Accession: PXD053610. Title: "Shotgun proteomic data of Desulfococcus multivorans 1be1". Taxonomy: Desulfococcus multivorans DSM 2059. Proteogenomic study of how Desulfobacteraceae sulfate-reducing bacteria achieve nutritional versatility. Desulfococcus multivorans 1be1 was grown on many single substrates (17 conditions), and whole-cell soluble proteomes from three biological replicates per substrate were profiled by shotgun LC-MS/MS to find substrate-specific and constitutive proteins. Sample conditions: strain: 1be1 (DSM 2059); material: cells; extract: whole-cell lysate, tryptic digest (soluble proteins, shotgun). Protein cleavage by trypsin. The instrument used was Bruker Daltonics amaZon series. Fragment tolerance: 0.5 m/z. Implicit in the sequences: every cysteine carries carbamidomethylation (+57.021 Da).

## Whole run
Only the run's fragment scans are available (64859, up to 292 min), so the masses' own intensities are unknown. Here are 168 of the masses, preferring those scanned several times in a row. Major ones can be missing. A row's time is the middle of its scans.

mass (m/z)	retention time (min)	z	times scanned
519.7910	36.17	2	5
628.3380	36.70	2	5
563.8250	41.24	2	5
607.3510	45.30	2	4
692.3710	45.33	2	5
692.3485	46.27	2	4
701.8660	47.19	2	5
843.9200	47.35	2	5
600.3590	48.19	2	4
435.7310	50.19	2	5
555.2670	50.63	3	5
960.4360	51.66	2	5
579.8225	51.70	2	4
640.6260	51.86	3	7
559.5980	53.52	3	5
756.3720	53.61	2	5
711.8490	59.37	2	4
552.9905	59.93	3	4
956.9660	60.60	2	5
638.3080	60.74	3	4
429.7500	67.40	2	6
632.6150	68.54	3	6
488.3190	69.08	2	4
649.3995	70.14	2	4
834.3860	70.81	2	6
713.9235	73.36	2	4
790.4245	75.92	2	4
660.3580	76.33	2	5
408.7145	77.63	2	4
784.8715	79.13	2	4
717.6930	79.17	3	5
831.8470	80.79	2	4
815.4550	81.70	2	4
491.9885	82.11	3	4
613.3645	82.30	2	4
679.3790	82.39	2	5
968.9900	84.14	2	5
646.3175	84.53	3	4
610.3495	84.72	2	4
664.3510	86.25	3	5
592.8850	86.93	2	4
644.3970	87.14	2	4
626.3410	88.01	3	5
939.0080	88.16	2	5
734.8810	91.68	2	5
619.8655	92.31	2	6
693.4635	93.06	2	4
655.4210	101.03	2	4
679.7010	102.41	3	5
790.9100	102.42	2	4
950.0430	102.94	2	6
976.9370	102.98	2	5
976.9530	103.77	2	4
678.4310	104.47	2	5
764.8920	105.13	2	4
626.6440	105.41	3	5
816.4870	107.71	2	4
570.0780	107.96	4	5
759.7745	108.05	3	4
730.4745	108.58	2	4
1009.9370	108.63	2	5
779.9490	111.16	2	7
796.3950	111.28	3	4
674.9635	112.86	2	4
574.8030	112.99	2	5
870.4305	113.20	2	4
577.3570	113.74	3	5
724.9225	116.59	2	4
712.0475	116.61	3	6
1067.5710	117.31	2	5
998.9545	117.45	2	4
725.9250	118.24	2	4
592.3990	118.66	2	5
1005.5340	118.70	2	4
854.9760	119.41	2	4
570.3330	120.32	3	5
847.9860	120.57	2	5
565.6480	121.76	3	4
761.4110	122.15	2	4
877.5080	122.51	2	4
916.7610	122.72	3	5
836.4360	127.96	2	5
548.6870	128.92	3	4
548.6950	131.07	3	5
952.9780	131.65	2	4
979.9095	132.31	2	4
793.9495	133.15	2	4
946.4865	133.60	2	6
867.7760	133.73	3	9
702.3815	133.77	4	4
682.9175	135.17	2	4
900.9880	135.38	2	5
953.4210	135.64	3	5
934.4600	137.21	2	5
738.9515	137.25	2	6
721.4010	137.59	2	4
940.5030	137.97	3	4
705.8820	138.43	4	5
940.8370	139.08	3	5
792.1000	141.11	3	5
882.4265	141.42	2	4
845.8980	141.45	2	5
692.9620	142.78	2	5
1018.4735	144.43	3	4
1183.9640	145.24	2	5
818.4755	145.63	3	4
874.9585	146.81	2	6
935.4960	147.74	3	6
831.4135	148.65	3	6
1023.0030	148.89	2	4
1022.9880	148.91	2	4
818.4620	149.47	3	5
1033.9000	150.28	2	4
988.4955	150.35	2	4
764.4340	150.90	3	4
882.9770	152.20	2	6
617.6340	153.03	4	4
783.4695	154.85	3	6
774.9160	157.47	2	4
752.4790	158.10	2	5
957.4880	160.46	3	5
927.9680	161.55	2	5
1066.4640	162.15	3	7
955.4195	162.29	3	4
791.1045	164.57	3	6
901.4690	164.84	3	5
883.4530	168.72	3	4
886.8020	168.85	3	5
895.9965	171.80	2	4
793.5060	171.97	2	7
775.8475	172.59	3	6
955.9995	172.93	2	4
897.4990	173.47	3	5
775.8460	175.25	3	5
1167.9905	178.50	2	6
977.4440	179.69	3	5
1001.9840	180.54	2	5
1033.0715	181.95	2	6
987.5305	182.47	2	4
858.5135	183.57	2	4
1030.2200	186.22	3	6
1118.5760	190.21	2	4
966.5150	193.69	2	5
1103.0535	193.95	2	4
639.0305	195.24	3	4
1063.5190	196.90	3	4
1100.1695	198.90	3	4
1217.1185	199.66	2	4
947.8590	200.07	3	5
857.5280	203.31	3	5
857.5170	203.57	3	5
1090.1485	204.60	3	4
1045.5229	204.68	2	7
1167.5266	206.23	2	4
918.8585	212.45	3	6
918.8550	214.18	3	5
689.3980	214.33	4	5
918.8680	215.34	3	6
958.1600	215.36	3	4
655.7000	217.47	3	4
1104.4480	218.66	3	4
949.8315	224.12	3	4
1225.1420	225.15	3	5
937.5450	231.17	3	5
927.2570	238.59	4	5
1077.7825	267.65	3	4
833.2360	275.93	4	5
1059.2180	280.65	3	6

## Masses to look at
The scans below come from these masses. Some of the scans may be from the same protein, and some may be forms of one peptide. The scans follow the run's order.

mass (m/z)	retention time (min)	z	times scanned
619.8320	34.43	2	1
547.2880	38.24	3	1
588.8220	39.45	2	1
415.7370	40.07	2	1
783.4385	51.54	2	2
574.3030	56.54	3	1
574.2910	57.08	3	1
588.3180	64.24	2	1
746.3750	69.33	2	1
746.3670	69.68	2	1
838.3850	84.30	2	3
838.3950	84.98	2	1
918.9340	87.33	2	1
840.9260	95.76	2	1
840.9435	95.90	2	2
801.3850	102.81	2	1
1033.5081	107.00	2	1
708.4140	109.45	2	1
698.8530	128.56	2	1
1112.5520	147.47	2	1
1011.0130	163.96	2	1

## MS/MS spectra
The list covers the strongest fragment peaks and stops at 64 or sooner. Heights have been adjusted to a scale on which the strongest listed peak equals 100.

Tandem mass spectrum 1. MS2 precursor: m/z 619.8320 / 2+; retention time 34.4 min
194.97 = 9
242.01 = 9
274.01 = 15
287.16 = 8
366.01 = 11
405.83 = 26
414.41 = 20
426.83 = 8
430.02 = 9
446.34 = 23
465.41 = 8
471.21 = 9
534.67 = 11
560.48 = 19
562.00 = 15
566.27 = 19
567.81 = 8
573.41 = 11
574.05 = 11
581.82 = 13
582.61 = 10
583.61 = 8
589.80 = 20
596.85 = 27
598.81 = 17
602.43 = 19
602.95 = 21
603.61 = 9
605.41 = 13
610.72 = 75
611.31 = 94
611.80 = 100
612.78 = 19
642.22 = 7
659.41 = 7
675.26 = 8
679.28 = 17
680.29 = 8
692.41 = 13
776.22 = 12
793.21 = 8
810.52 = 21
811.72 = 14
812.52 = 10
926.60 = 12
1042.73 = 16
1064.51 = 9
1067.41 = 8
Top candidate: GNAADHLNTAVR 80%
Protein: 4Fe-4S ferredoxin-type domain-containing protein (dsmv_1869, S7TYR6), if the peptide is right
Peak assignments: y2 (274.01); y7^2 (405.83); y4 (446.34); y10^2 (534.67); y5 (560.48); b6 (566.27); p-18^2 (611.31); b7 (679.28); b7+i (680.29); b8 (793.21); y7 (810.52); y7+i (811.72); b11 (1064.51); y10 (1067.41)

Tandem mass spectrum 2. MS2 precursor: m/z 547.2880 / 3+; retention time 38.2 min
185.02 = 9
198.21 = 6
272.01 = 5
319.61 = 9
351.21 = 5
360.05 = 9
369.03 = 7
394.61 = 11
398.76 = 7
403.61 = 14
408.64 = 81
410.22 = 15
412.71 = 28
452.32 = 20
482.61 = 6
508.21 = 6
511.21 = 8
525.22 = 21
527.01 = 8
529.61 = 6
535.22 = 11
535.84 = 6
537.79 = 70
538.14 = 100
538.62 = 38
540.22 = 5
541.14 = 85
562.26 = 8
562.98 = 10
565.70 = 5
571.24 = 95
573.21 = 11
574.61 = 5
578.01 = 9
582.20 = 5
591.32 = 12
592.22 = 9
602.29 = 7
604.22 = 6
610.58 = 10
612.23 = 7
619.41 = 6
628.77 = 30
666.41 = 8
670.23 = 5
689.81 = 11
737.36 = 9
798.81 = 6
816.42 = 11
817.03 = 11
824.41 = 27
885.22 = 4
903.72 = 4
Top candidate: LAQHSTVSPQISEDK 99%
Protein: 4Fe-4S ferredoxin-type domain-containing protein (dsmv_1869, S7TYR6)
Peak assignments: b2 (185.02); b6^2 (319.61); y7^2 (408.64); b8^2 (412.71); y8^2 or b9-18^2 (452.32); b10^2 (525.22); p-18^3 (541.14); y5 (591.32); b13^2 (689.81); b7 (737.36); y7 (816.42); b8 (824.41)

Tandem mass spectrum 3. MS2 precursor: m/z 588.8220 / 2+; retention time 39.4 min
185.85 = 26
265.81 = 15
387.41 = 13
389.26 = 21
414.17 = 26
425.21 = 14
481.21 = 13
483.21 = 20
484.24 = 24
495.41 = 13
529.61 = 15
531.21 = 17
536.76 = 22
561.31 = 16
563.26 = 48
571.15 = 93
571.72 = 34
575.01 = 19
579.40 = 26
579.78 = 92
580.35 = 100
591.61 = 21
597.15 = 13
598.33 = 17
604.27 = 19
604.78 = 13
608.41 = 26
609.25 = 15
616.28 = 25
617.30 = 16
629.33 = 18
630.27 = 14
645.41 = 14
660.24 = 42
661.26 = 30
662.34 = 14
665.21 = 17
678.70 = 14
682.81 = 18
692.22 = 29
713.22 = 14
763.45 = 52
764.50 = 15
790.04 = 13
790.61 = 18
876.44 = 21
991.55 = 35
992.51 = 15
Top candidate: GKDLFVQAGGGK 85%
Protein: CO-methylating acetyl-CoA synthase (dsmv_0560, S7TGX9)
Peak assignments: y5 (389.26); b4 (414.17); b5 (561.31); p-18^2 (579.78); y7 (616.28); b6 (660.24); y8 (763.45); y8+i (764.50); y9 (876.44); y10 (991.55); y10+i (992.51)

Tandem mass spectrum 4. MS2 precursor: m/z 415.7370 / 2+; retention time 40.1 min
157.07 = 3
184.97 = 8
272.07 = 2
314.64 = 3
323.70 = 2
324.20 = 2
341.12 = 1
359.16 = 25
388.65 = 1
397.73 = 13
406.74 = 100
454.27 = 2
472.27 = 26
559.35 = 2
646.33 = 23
Top candidate: ALSSLPSR 85%
Protein: Large ribosomal subunit protein uL10 (rplJ, S7T5Z4)
Peak assignments: b2 (184.97); b3 (272.07); y6-18^2 (314.64); y3 or b4 (359.16); p-18^2 (406.74); y4 or b5 (472.27); y5 (559.35); y6 (646.33)

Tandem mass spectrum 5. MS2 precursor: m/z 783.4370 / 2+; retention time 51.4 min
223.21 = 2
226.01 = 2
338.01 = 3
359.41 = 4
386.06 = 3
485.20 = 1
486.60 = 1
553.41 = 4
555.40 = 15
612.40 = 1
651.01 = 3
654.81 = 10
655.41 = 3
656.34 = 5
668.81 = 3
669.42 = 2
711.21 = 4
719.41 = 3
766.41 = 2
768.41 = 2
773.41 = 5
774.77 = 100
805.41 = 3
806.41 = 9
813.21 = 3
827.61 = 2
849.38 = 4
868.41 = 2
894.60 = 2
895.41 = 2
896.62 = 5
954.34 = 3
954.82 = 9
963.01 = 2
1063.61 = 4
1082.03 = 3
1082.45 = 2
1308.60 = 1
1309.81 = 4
Top candidate: EKPQEGEIVAVGPGR 99%
Protein: Co-chaperonin GroES (groES, S7TTJ5)
Peak assignments: b3-17 (338.01); y4 (386.06); y5 (485.20); y13^2 (654.81); y7 (655.41); b6 (669.42); y8 (768.41); p-18^2 (774.77); b8-17 (894.60); y10 (954.82); b10-18 (1063.61)

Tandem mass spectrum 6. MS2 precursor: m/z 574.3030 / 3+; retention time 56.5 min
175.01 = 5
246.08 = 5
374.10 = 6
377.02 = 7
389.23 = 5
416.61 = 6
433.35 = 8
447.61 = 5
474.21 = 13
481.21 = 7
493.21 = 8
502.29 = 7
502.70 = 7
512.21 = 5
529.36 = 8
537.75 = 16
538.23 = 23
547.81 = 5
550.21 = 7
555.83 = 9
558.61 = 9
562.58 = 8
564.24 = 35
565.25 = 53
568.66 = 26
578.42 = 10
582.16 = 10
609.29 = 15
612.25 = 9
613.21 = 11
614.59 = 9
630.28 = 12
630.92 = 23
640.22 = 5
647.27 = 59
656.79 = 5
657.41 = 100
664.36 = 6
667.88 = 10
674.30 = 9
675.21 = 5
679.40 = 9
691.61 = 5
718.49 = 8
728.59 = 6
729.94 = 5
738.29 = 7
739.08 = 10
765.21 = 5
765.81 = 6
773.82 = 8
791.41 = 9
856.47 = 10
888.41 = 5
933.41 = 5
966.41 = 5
Top candidate: TKENLQAAFAGESQAR 99%
Protein: Rubrerythrin (dsmv_2660, S7V3S6)
Peak assignments: y1 (175.01); y2 (246.08); y3 (374.10); y8^2 (433.35); b9^2 (502.29); b10^2 (538.23); y6-17 (630.28); b12^2 (630.92); y6 (647.27); b13^2 (674.30); y7 (718.49); b15^2 (773.82); b8 (856.47)

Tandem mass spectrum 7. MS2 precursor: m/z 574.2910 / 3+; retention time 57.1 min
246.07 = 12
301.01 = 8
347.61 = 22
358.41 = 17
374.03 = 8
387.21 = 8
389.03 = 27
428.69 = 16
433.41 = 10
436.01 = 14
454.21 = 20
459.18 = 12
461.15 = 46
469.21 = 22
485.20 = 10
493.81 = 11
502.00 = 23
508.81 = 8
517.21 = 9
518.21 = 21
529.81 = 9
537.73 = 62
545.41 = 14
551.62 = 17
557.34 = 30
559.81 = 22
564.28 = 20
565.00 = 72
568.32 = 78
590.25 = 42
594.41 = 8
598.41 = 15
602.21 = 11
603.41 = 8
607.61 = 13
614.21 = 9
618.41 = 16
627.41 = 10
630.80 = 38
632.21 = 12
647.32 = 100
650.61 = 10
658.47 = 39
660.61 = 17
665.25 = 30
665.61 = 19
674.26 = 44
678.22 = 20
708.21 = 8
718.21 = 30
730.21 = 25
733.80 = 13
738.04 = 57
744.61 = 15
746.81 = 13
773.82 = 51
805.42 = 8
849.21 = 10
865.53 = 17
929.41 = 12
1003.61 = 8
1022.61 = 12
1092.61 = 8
The same precursor as scan 6. Shared peaks include scan 6's b12^2, b13^2, b15^2, y2, y3, y6, y7 and y8^2.
Top candidate: TKENLQAAFAGESQAR 99%
Protein: Rubrerythrin (dsmv_2660, S7V3S6)
Peak assignments: y2 (246.07); y3 (374.03); b8^2 (428.69); y8^2 (433.41); y4 (461.15); y9^2 (469.21); b10^2 (537.73); b11-18^2 (557.34); y5 (590.25); b12^2 (630.80); y6 (647.32); b13^2 (674.26); y7 (718.21); y14^2 (746.81); b15^2 (773.82); y8 (865.53); b9 (1003.61)

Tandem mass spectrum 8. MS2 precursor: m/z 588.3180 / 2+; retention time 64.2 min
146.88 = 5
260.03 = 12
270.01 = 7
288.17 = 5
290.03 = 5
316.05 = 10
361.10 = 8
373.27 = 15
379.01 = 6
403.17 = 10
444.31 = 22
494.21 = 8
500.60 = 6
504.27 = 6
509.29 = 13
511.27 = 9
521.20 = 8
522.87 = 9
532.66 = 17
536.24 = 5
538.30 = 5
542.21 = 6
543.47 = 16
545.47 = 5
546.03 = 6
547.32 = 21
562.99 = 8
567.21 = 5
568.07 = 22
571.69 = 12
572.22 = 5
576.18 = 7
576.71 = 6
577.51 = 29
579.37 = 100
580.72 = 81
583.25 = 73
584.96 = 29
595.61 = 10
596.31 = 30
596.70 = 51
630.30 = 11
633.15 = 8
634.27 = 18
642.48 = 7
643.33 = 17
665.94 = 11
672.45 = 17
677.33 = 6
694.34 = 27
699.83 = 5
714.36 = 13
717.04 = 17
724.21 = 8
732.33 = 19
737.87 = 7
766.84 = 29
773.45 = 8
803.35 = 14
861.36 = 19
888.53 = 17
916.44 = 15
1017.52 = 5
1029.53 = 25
Top candidate: ASEDTEVALIK 99%
Protein: Large ribosomal subunit protein uL10 (rplJ, S7T5Z4)
Peak assignments: a3 or y2 (260.03); b3-18 (270.01); b3 (288.17); y3 (373.27); b4 (403.17); y4 (444.31); b5 (504.27); y9^2 (509.29); y5 (543.47); p-18^2 (579.37); b6 (633.15); y6 (672.45); b7-18 (714.36); b7 (732.33); y7 (773.45); b8 (803.35); y8 (888.53); b9 (916.44); y9 (1017.52); b10 (1029.53)

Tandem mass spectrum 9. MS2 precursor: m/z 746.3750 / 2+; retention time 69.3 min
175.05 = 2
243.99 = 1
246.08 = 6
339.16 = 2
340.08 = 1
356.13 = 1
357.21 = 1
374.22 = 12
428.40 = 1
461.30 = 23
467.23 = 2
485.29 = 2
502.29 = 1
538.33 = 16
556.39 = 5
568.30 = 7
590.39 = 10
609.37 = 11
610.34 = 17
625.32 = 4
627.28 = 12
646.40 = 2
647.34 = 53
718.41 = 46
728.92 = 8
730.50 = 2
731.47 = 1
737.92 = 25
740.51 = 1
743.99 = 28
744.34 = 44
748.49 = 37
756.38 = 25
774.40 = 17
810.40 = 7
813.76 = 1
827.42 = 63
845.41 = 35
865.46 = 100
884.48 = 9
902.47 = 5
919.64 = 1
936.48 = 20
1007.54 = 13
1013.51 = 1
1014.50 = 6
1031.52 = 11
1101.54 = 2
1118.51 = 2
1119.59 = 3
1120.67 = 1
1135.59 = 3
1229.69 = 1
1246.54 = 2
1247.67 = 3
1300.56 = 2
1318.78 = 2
Compared with scan 7, the neutral mass is about 229.12 Da lighter. The peaks in common include scan 7's y2, y3, y4, y5, y6, y7 and y8. Moved by the same mass: that scan's b9 to 774.40 (b7 here).
Top candidate: ENLQAAFAGESQAR 99%
Protein: Rubrerythrin (dsmv_2660, S7V3S6)
Peak assignments: y1 (175.05); y2 (246.08); b3-18 (339.16); y3 (374.22); y4 (461.30); b4-18 (467.23); b4 (485.29); b5-18 (538.33); b5 (556.39); y11^2 (568.30); y5 (590.39); b6-18 (609.37); b6-17 (610.34); y12^2 (625.32); b6 (627.28); y6 (647.34); y7 (718.41); b7-18 (756.38); b7 (774.40); b8-18 (827.42); b8 (845.41); y8 (865.46); b9-18 (884.48); b9 (902.47); y9 (936.48); y10 (1007.54); b10-18 (1013.51); b10-17 (1014.50); b10 (1031.52); b11-17 (1101.54); y11 (1135.59); b12 (1246.54)

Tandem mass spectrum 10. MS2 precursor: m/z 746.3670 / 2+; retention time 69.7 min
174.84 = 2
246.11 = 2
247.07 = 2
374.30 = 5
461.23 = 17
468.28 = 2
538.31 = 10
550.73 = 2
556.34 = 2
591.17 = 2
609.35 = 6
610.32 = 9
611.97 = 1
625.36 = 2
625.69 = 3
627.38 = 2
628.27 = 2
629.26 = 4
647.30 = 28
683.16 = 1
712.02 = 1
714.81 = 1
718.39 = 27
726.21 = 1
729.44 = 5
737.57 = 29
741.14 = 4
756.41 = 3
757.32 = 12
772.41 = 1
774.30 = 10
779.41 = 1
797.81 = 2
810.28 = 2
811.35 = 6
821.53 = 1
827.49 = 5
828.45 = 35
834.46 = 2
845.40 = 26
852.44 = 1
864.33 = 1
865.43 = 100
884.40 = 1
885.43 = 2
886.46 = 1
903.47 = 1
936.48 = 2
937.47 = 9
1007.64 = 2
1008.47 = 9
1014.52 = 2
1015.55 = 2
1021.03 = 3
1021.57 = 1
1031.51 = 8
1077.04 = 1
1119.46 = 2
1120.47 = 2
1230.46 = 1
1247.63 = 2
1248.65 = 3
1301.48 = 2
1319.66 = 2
Same precursor as scan 9 and at about the same time. Recurring here: that scan's b10, y2, y3, y4, y6, y7, y8 and y10.
Top candidate: ENLQAAFAGESQAR 99%
Protein: Rubrerythrin (dsmv_2660, S7V3S6)
Peak assignments: y2 (246.11); y3 (374.30); y4 (461.23); b5-18 (538.31); b6-18 (609.35); b6-17 (610.32); y6-18 (629.26); y6 (647.30); y7 (718.39); p-18^2 (737.57); b7-18 (756.41); b7-17 (757.32); b7 (774.30); b8-18 (827.49); b8-17 (828.45); b8 (845.40); y8 (865.43); b9-17 (885.43); b9-17+i (886.46); y10 (1007.64); b10 (1031.51); y12 (1248.65)

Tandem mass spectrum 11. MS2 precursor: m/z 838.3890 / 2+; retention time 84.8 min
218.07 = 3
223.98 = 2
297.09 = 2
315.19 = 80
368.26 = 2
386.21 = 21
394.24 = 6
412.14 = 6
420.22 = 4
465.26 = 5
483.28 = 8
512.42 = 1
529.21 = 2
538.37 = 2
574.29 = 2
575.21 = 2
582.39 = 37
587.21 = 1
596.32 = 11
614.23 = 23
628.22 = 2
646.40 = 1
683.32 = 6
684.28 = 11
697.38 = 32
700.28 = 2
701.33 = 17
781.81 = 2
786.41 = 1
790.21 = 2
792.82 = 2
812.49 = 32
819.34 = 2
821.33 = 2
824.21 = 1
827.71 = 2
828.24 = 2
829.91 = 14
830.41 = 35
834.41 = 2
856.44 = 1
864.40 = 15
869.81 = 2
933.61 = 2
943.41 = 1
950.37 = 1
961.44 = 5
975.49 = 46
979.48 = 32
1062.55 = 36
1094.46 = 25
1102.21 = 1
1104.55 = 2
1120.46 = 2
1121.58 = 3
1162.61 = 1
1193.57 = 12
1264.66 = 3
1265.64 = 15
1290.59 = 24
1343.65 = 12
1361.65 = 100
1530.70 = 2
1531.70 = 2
Top candidate: GPSAVAMSYDDPVAPAK 98%
Protein: Large ribosomal subunit protein uL10 (rplJ, S7T5Z4)
Peak assignments: y2 (218.07); y3 (315.19); y4 (386.21); b5-18 (394.24); b5 (412.14); b6-18 (465.26); b6 (483.28); y6 (582.39); b7-18 (596.32); b7 (614.23); b8-18 (683.32); b8-17 (684.28); y7 (697.38); b8 (701.33); y8 (812.49); b9 (864.40); b10-18 (961.44); y9 (975.49); b10 (979.48); y10 (1062.55); b11 (1094.46); y11 (1193.57); y12 (1264.66); b13 (1290.59); b14-18 (1343.65); b14 (1361.65)

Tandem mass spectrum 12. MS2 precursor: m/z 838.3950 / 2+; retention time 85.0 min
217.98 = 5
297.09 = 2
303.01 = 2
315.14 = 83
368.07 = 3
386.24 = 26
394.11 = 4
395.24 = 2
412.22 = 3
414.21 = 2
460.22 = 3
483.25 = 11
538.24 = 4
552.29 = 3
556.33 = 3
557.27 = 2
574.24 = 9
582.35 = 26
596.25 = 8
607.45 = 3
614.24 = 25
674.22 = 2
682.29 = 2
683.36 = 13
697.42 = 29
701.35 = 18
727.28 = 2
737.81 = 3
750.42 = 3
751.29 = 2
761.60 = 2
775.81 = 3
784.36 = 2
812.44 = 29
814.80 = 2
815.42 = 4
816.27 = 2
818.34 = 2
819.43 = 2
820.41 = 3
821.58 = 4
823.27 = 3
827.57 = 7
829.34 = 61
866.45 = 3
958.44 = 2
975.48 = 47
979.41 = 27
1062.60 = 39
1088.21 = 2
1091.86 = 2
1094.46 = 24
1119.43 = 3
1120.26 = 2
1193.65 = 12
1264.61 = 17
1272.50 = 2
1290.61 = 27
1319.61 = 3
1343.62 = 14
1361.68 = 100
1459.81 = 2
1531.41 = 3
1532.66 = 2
The same precursor as scan 11 and at about the same time. The peaks in common include scan 11's y4, y6, y7, y8, y9, y10, y11 and y12.
Top candidate: GPSAVAMSYDDPVAPAK 99%
Protein: Large ribosomal subunit protein uL10 (rplJ, S7T5Z4)
Peak assignments: y3 (315.14); y4 (386.24); b5-18 (394.11); b5 (412.22); b6 (483.25); y6 (582.35); b7-18 (596.25); b7 (614.24); b8-18 (683.36); y7 (697.42); b8 (701.35); y15^2 (761.60); y8 (812.44); p-18^2 (829.34); y9-17 (958.44); y9 (975.48); b10 (979.41); y10 (1062.60); b11 (1094.46); y11 (1193.65); y12 (1264.61); b13-18 (1272.50); b13 (1290.61); b14-18 (1343.62); b14 (1361.68)

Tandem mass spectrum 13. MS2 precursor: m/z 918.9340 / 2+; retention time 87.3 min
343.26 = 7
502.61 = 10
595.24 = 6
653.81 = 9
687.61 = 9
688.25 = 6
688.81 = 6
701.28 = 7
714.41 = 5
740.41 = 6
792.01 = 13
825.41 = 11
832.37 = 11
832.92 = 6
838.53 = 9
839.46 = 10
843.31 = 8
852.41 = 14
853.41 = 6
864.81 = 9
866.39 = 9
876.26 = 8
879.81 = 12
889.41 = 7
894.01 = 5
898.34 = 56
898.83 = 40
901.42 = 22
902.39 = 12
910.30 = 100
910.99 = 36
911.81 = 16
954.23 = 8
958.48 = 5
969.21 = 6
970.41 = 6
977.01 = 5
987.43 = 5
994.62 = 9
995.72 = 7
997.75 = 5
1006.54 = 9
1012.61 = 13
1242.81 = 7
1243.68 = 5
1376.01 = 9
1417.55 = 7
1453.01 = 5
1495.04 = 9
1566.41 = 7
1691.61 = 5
Top candidate: AIAGALCGEGVGWHDAPR 25%
Protein: Molybdopterin molybdenumtransferase (dsmv_1829, S7TYN4), if the peptide is right
Peak assignments: y3 (343.26); y5 (595.24); b8 (714.41); b9-18 (825.41); b17^2 (832.37); y7 (838.53); b9 (843.31); p-18^2 (910.30); y9 (994.62); y9+i (995.72); b13 (1242.81); b13+i (1243.68)

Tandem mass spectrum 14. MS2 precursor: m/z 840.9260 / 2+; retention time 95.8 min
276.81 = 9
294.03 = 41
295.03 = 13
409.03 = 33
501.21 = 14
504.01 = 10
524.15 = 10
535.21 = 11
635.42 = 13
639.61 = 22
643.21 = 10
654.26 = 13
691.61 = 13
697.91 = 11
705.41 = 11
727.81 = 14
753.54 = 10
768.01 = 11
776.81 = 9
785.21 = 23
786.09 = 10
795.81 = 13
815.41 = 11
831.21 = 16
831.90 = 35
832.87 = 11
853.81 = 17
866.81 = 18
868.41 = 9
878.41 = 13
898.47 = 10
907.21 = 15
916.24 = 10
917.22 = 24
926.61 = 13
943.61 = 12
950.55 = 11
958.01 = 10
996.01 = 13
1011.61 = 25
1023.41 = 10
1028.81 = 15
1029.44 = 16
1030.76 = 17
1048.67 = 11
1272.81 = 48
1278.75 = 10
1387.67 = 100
Compared with scan 8, the neutral mass is about 505.22 Da heavier. Recurring here: that scan's b5, b9 and b10. Moved by the same mass: that scan's y3 to 878.41 (y7 here), y5 to 1048.67 (y9 here), y7 to 1278.75 (y11 here).
Top candidate: ASEDTEVALIKDDFK 99%
Protein: Large ribosomal subunit protein uL10 (rplJ, S7T5Z4)
Peak assignments: y2 (294.03); y3 (409.03); b5 (504.01); y4 (524.15); b14^2 (768.01); b8-18 (785.21); b8-18+i (786.09); p-18^2 (831.90); y7 (878.41); b9-18 (898.47); b9 (916.24); b10 (1029.44); y9 (1048.67); b12 (1272.81); y11 (1278.75); b13 (1387.67)

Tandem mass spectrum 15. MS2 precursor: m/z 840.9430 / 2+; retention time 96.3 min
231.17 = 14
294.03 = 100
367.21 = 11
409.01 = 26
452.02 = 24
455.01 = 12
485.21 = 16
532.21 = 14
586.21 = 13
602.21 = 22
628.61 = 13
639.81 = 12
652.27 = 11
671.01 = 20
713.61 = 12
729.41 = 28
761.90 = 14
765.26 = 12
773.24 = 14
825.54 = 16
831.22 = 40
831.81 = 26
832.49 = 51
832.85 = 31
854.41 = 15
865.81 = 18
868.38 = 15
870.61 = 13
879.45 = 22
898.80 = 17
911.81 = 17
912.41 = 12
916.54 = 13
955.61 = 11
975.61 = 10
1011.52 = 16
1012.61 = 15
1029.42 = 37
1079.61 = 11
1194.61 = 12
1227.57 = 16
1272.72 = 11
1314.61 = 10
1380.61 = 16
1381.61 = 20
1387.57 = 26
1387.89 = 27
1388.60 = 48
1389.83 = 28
Same precursor as scan 14. Recurring here: that scan's b9, b10, b12, b13, y2 and y3.
Top candidate: ASEDTEVALIKDDFK 90%
Protein: Large ribosomal subunit protein uL10 (rplJ, S7T5Z4)
Peak assignments: y2 (294.03); y3 (409.01); y11^2 (639.81); y5 (652.27); y13^2 (761.90); y6 (765.26); p-18^2 (831.81); p-17^2 (832.85); b9 (916.54); b10-18 (1011.52); b10 (1029.42); b12 (1272.72); b13 (1387.57)

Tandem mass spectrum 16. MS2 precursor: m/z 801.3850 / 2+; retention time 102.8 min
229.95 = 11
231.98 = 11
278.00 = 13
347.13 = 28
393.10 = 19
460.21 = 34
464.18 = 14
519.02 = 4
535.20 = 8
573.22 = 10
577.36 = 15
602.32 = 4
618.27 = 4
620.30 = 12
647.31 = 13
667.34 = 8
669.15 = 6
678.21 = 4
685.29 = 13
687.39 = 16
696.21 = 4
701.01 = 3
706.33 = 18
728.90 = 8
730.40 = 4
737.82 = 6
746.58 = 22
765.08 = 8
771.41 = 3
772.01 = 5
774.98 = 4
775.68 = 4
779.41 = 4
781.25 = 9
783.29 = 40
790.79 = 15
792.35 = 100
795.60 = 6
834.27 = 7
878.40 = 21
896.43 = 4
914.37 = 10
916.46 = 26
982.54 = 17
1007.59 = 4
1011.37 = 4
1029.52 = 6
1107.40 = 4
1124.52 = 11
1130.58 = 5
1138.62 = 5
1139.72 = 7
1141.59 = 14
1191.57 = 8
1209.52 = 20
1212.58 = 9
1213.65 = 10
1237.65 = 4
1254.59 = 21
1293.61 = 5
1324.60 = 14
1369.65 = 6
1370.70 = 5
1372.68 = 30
Top candidate: TQCTEYLELADMK 99%
Protein: CO-methylating acetyl-CoA synthase (dsmv_0560, S7TGX9)
Peak assignments: b2 (229.95); y2 (278.00); y3 (393.10); y4 (464.18); y5 (577.36); b5-18 (602.32); b5 (620.30); y6 (706.33); b6 (783.29); p-18^2 (792.35); b7-18 (878.40); b7 (896.43); y8 (982.54); b8-18 (1007.59); b9 (1138.62); b10-18 (1191.57); b10 (1209.52); y10 (1212.58); b11 (1324.60); y11 (1372.68)

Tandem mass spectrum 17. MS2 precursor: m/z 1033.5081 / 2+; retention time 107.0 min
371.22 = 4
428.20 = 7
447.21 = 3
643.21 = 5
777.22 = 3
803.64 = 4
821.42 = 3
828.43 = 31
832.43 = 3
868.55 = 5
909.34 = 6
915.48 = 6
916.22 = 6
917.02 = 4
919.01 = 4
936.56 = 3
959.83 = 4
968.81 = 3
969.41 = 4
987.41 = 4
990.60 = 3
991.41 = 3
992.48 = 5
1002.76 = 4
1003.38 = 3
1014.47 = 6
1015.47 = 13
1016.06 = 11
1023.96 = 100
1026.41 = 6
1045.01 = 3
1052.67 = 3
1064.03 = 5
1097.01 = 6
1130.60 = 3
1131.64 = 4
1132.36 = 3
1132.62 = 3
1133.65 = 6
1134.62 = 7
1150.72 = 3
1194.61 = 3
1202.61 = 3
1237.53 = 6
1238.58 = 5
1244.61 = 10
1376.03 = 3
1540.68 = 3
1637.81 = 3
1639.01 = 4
Top candidate: FTTLAGVMGGGASSPGFVGHSK with an M+1 precursor 99%
Protein: CO-methylating acetyl-CoA synthase (dsmv_0560, S7TGX9)
Peak assignments: y3 (371.22); y4 (428.20); b8 (821.42); y8 (828.43); y9 (915.48); b11 (992.48); p-18^2 (1023.96); y12 (1130.60); b14 (1237.53); b14+i (1238.58); y14 (1244.61); b18 (1637.81)

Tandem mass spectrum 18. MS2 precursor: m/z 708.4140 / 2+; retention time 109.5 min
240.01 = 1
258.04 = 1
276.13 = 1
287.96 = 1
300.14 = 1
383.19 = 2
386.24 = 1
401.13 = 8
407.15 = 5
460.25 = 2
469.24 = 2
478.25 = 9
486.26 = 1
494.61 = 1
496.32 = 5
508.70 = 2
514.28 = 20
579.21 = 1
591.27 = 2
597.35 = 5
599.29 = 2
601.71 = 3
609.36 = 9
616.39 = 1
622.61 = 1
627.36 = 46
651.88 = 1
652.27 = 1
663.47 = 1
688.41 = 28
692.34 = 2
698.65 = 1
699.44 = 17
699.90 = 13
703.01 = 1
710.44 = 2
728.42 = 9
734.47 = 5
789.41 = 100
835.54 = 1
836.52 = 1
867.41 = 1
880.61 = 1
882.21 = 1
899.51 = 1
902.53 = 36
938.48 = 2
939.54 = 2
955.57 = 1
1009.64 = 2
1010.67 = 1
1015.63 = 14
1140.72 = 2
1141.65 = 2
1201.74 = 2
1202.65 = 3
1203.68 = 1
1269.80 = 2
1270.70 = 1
Top candidate: SEAILTHVSAIFK 75%
Protein: ABC transporter permease (dsmv_1084, S7U6A1), if the peptide is right
Peak assignments: b4-18 (383.19); b4 (401.13); y3 (407.15); y4 (478.25); b5-18 (496.32); b5 (514.28); y11-18^2 (591.27); b6-18 (597.35); p-18^2 (699.44); b7-18 (734.47); y8 (902.53); b10 (1009.64); b10+i (1010.67); y9 (1015.63)

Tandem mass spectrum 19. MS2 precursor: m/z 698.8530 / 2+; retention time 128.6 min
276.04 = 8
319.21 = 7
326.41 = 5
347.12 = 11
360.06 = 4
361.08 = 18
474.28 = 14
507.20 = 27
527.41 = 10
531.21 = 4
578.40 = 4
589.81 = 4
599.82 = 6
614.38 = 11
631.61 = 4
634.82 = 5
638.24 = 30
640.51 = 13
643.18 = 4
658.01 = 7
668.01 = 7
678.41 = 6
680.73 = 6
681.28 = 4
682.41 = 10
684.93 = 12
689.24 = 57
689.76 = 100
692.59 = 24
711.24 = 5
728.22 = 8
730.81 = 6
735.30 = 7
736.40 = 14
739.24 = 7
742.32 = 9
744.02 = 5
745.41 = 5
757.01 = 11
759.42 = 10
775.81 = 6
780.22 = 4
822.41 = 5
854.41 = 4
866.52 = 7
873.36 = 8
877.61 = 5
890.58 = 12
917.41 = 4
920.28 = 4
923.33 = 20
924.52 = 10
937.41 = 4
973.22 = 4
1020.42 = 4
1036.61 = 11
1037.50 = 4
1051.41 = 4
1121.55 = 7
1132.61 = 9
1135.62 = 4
Top candidate: FNVIGEVMCATR 99%
Protein: Molybdopterin molybdenumtransferase (dsmv_1829, S7TYN4)
Peak assignments: y2 (276.04); y3 (347.12); b3 (361.08); b4 (474.28); y4 (507.20); b5 (531.21); y5 (638.24); b6-17 (643.18); p-18^2 (689.76); b7-17 (742.32); b7 (759.42); b8-17 (873.36); y8 (923.33); y8+i (924.52); y9 (1036.61); y9+i (1037.50); b10 (1121.55); y10 (1135.62)

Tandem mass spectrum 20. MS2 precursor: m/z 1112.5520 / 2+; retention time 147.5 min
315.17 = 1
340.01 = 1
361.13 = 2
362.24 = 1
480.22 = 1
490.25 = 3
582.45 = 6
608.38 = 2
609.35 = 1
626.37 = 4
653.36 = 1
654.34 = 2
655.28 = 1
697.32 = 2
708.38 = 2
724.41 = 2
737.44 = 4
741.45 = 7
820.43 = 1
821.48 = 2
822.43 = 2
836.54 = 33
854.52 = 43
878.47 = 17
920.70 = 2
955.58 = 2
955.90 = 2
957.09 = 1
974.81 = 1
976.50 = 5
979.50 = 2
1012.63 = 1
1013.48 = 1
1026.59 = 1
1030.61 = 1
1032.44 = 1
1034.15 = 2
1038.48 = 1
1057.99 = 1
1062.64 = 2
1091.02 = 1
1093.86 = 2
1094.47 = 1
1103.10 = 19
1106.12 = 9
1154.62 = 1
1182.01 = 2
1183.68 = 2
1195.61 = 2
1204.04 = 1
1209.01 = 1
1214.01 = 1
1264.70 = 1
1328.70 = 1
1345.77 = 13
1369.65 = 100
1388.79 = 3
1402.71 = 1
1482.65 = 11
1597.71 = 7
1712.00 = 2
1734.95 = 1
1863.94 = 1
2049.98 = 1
Top candidate: VTIAQIDIPCSFGPAYEGER with an M+1 precursor 99%
Protein: CO-methylating acetyl-CoA synthase (dsmv_0560, S7TGX9)
Peak assignments: y4 (490.25); b6 (626.37); y5 (653.36); b7 (741.45); b8-18 (836.54); b8 (854.52); y8 (878.47); p-18^2 (1103.10); b12 (1345.77); y12 (1369.65); b13 (1402.71); y13 (1482.65); y14 (1597.71)

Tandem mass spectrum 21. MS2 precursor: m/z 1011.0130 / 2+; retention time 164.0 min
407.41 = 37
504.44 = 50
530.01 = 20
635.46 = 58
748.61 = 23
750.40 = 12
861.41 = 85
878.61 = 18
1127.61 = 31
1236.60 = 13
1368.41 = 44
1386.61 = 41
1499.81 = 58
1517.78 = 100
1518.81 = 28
Top candidate: IADETVGVTEEEIMPFLK 90%
Protein: CO-methylating acetyl-CoA synthase (dsmv_0560, S7TGX9)
Peak assignments: y3 (407.41); y4 (504.44); b5 (530.01); y5 (635.46); y6 (748.61); y15^2 (861.41); y10 (1236.60); b13 (1386.61); b14-18 (1499.81); b14 (1517.78); b14+i (1518.81)

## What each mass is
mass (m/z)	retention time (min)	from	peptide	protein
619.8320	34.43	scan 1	GNAADHLNTAVR (uncertain)	4Fe-4S ferredoxin-type domain-containing protein (S7TYR6), if the peptide is right
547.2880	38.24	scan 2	LAQHSTVSPQISEDK	4Fe-4S ferredoxin-type domain-containing protein (S7TYR6)
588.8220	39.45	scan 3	GKDLFVQAGGGK	CO-methylating acetyl-CoA synthase (S7TGX9)
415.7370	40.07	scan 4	ALSSLPSR	rplJ
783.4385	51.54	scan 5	EKPQEGEIVAVGPGR	groES
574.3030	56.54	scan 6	TKENLQAAFAGESQAR	Rubrerythrin (S7V3S6)
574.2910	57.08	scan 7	TKENLQAAFAGESQAR	Rubrerythrin (S7V3S6)
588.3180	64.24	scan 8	ASEDTEVALIK	rplJ
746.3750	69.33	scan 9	ENLQAAFAGESQAR	Rubrerythrin (S7V3S6)
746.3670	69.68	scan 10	ENLQAAFAGESQAR	Rubrerythrin (S7V3S6)
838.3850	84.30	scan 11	GPSAVAMSYDDPVAPAK	rplJ
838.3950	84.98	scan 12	GPSAVAMSYDDPVAPAK	rplJ
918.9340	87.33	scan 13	AIAGALCGEGVGWHDAPR (only a guess)	Molybdopterin molybdenumtransferase (S7TYN4), if the peptide is right
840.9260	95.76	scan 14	ASEDTEVALIKDDFK	rplJ
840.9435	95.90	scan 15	ASEDTEVALIKDDFK	rplJ
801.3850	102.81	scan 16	TQCTEYLELADMK	CO-methylating acetyl-CoA synthase (S7TGX9)
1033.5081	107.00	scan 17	FTTLAGVMGGGASSPGFVGHSK with an M+1 precursor	CO-methylating acetyl-CoA synthase (S7TGX9)
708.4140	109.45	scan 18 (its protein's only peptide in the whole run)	SEAILTHVSAIFK (uncertain)	ABC transporter permease (S7U6A1), if the peptide is right (rests on one peptide)
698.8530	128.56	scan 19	FNVIGEVMCATR	Molybdopterin molybdenumtransferase (S7TYN4)
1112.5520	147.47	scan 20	VTIAQIDIPCSFGPAYEGER with an M+1 precursor	CO-methylating acetyl-CoA synthase (S7TGX9)
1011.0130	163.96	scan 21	IADETVGVTEEEIMPFLK	CO-methylating acetyl-CoA synthase (S7TGX9)

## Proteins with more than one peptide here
- Scans 3, 16, 17, 20 and 21: 5 peptides of CO-methylating acetyl-CoA synthase (dsmv_0560, S7TGX9). These scans cover residues 321-340, 343-367, 636-657 and 706-723 of its 737 residues.
- Scans 4, 8, 11, 12, 14 and 15: 4 peptides of Large ribosomal subunit protein uL10 (rplJ, S7T5Z4). These scans cover residues 61-92 and 123-130 of its 173 residues.
- Scans 6, 7, 9 and 10: 2 peptides of Rubrerythrin (dsmv_2660, S7V3S6). These scans cover residues 4-19 of its 173 residues.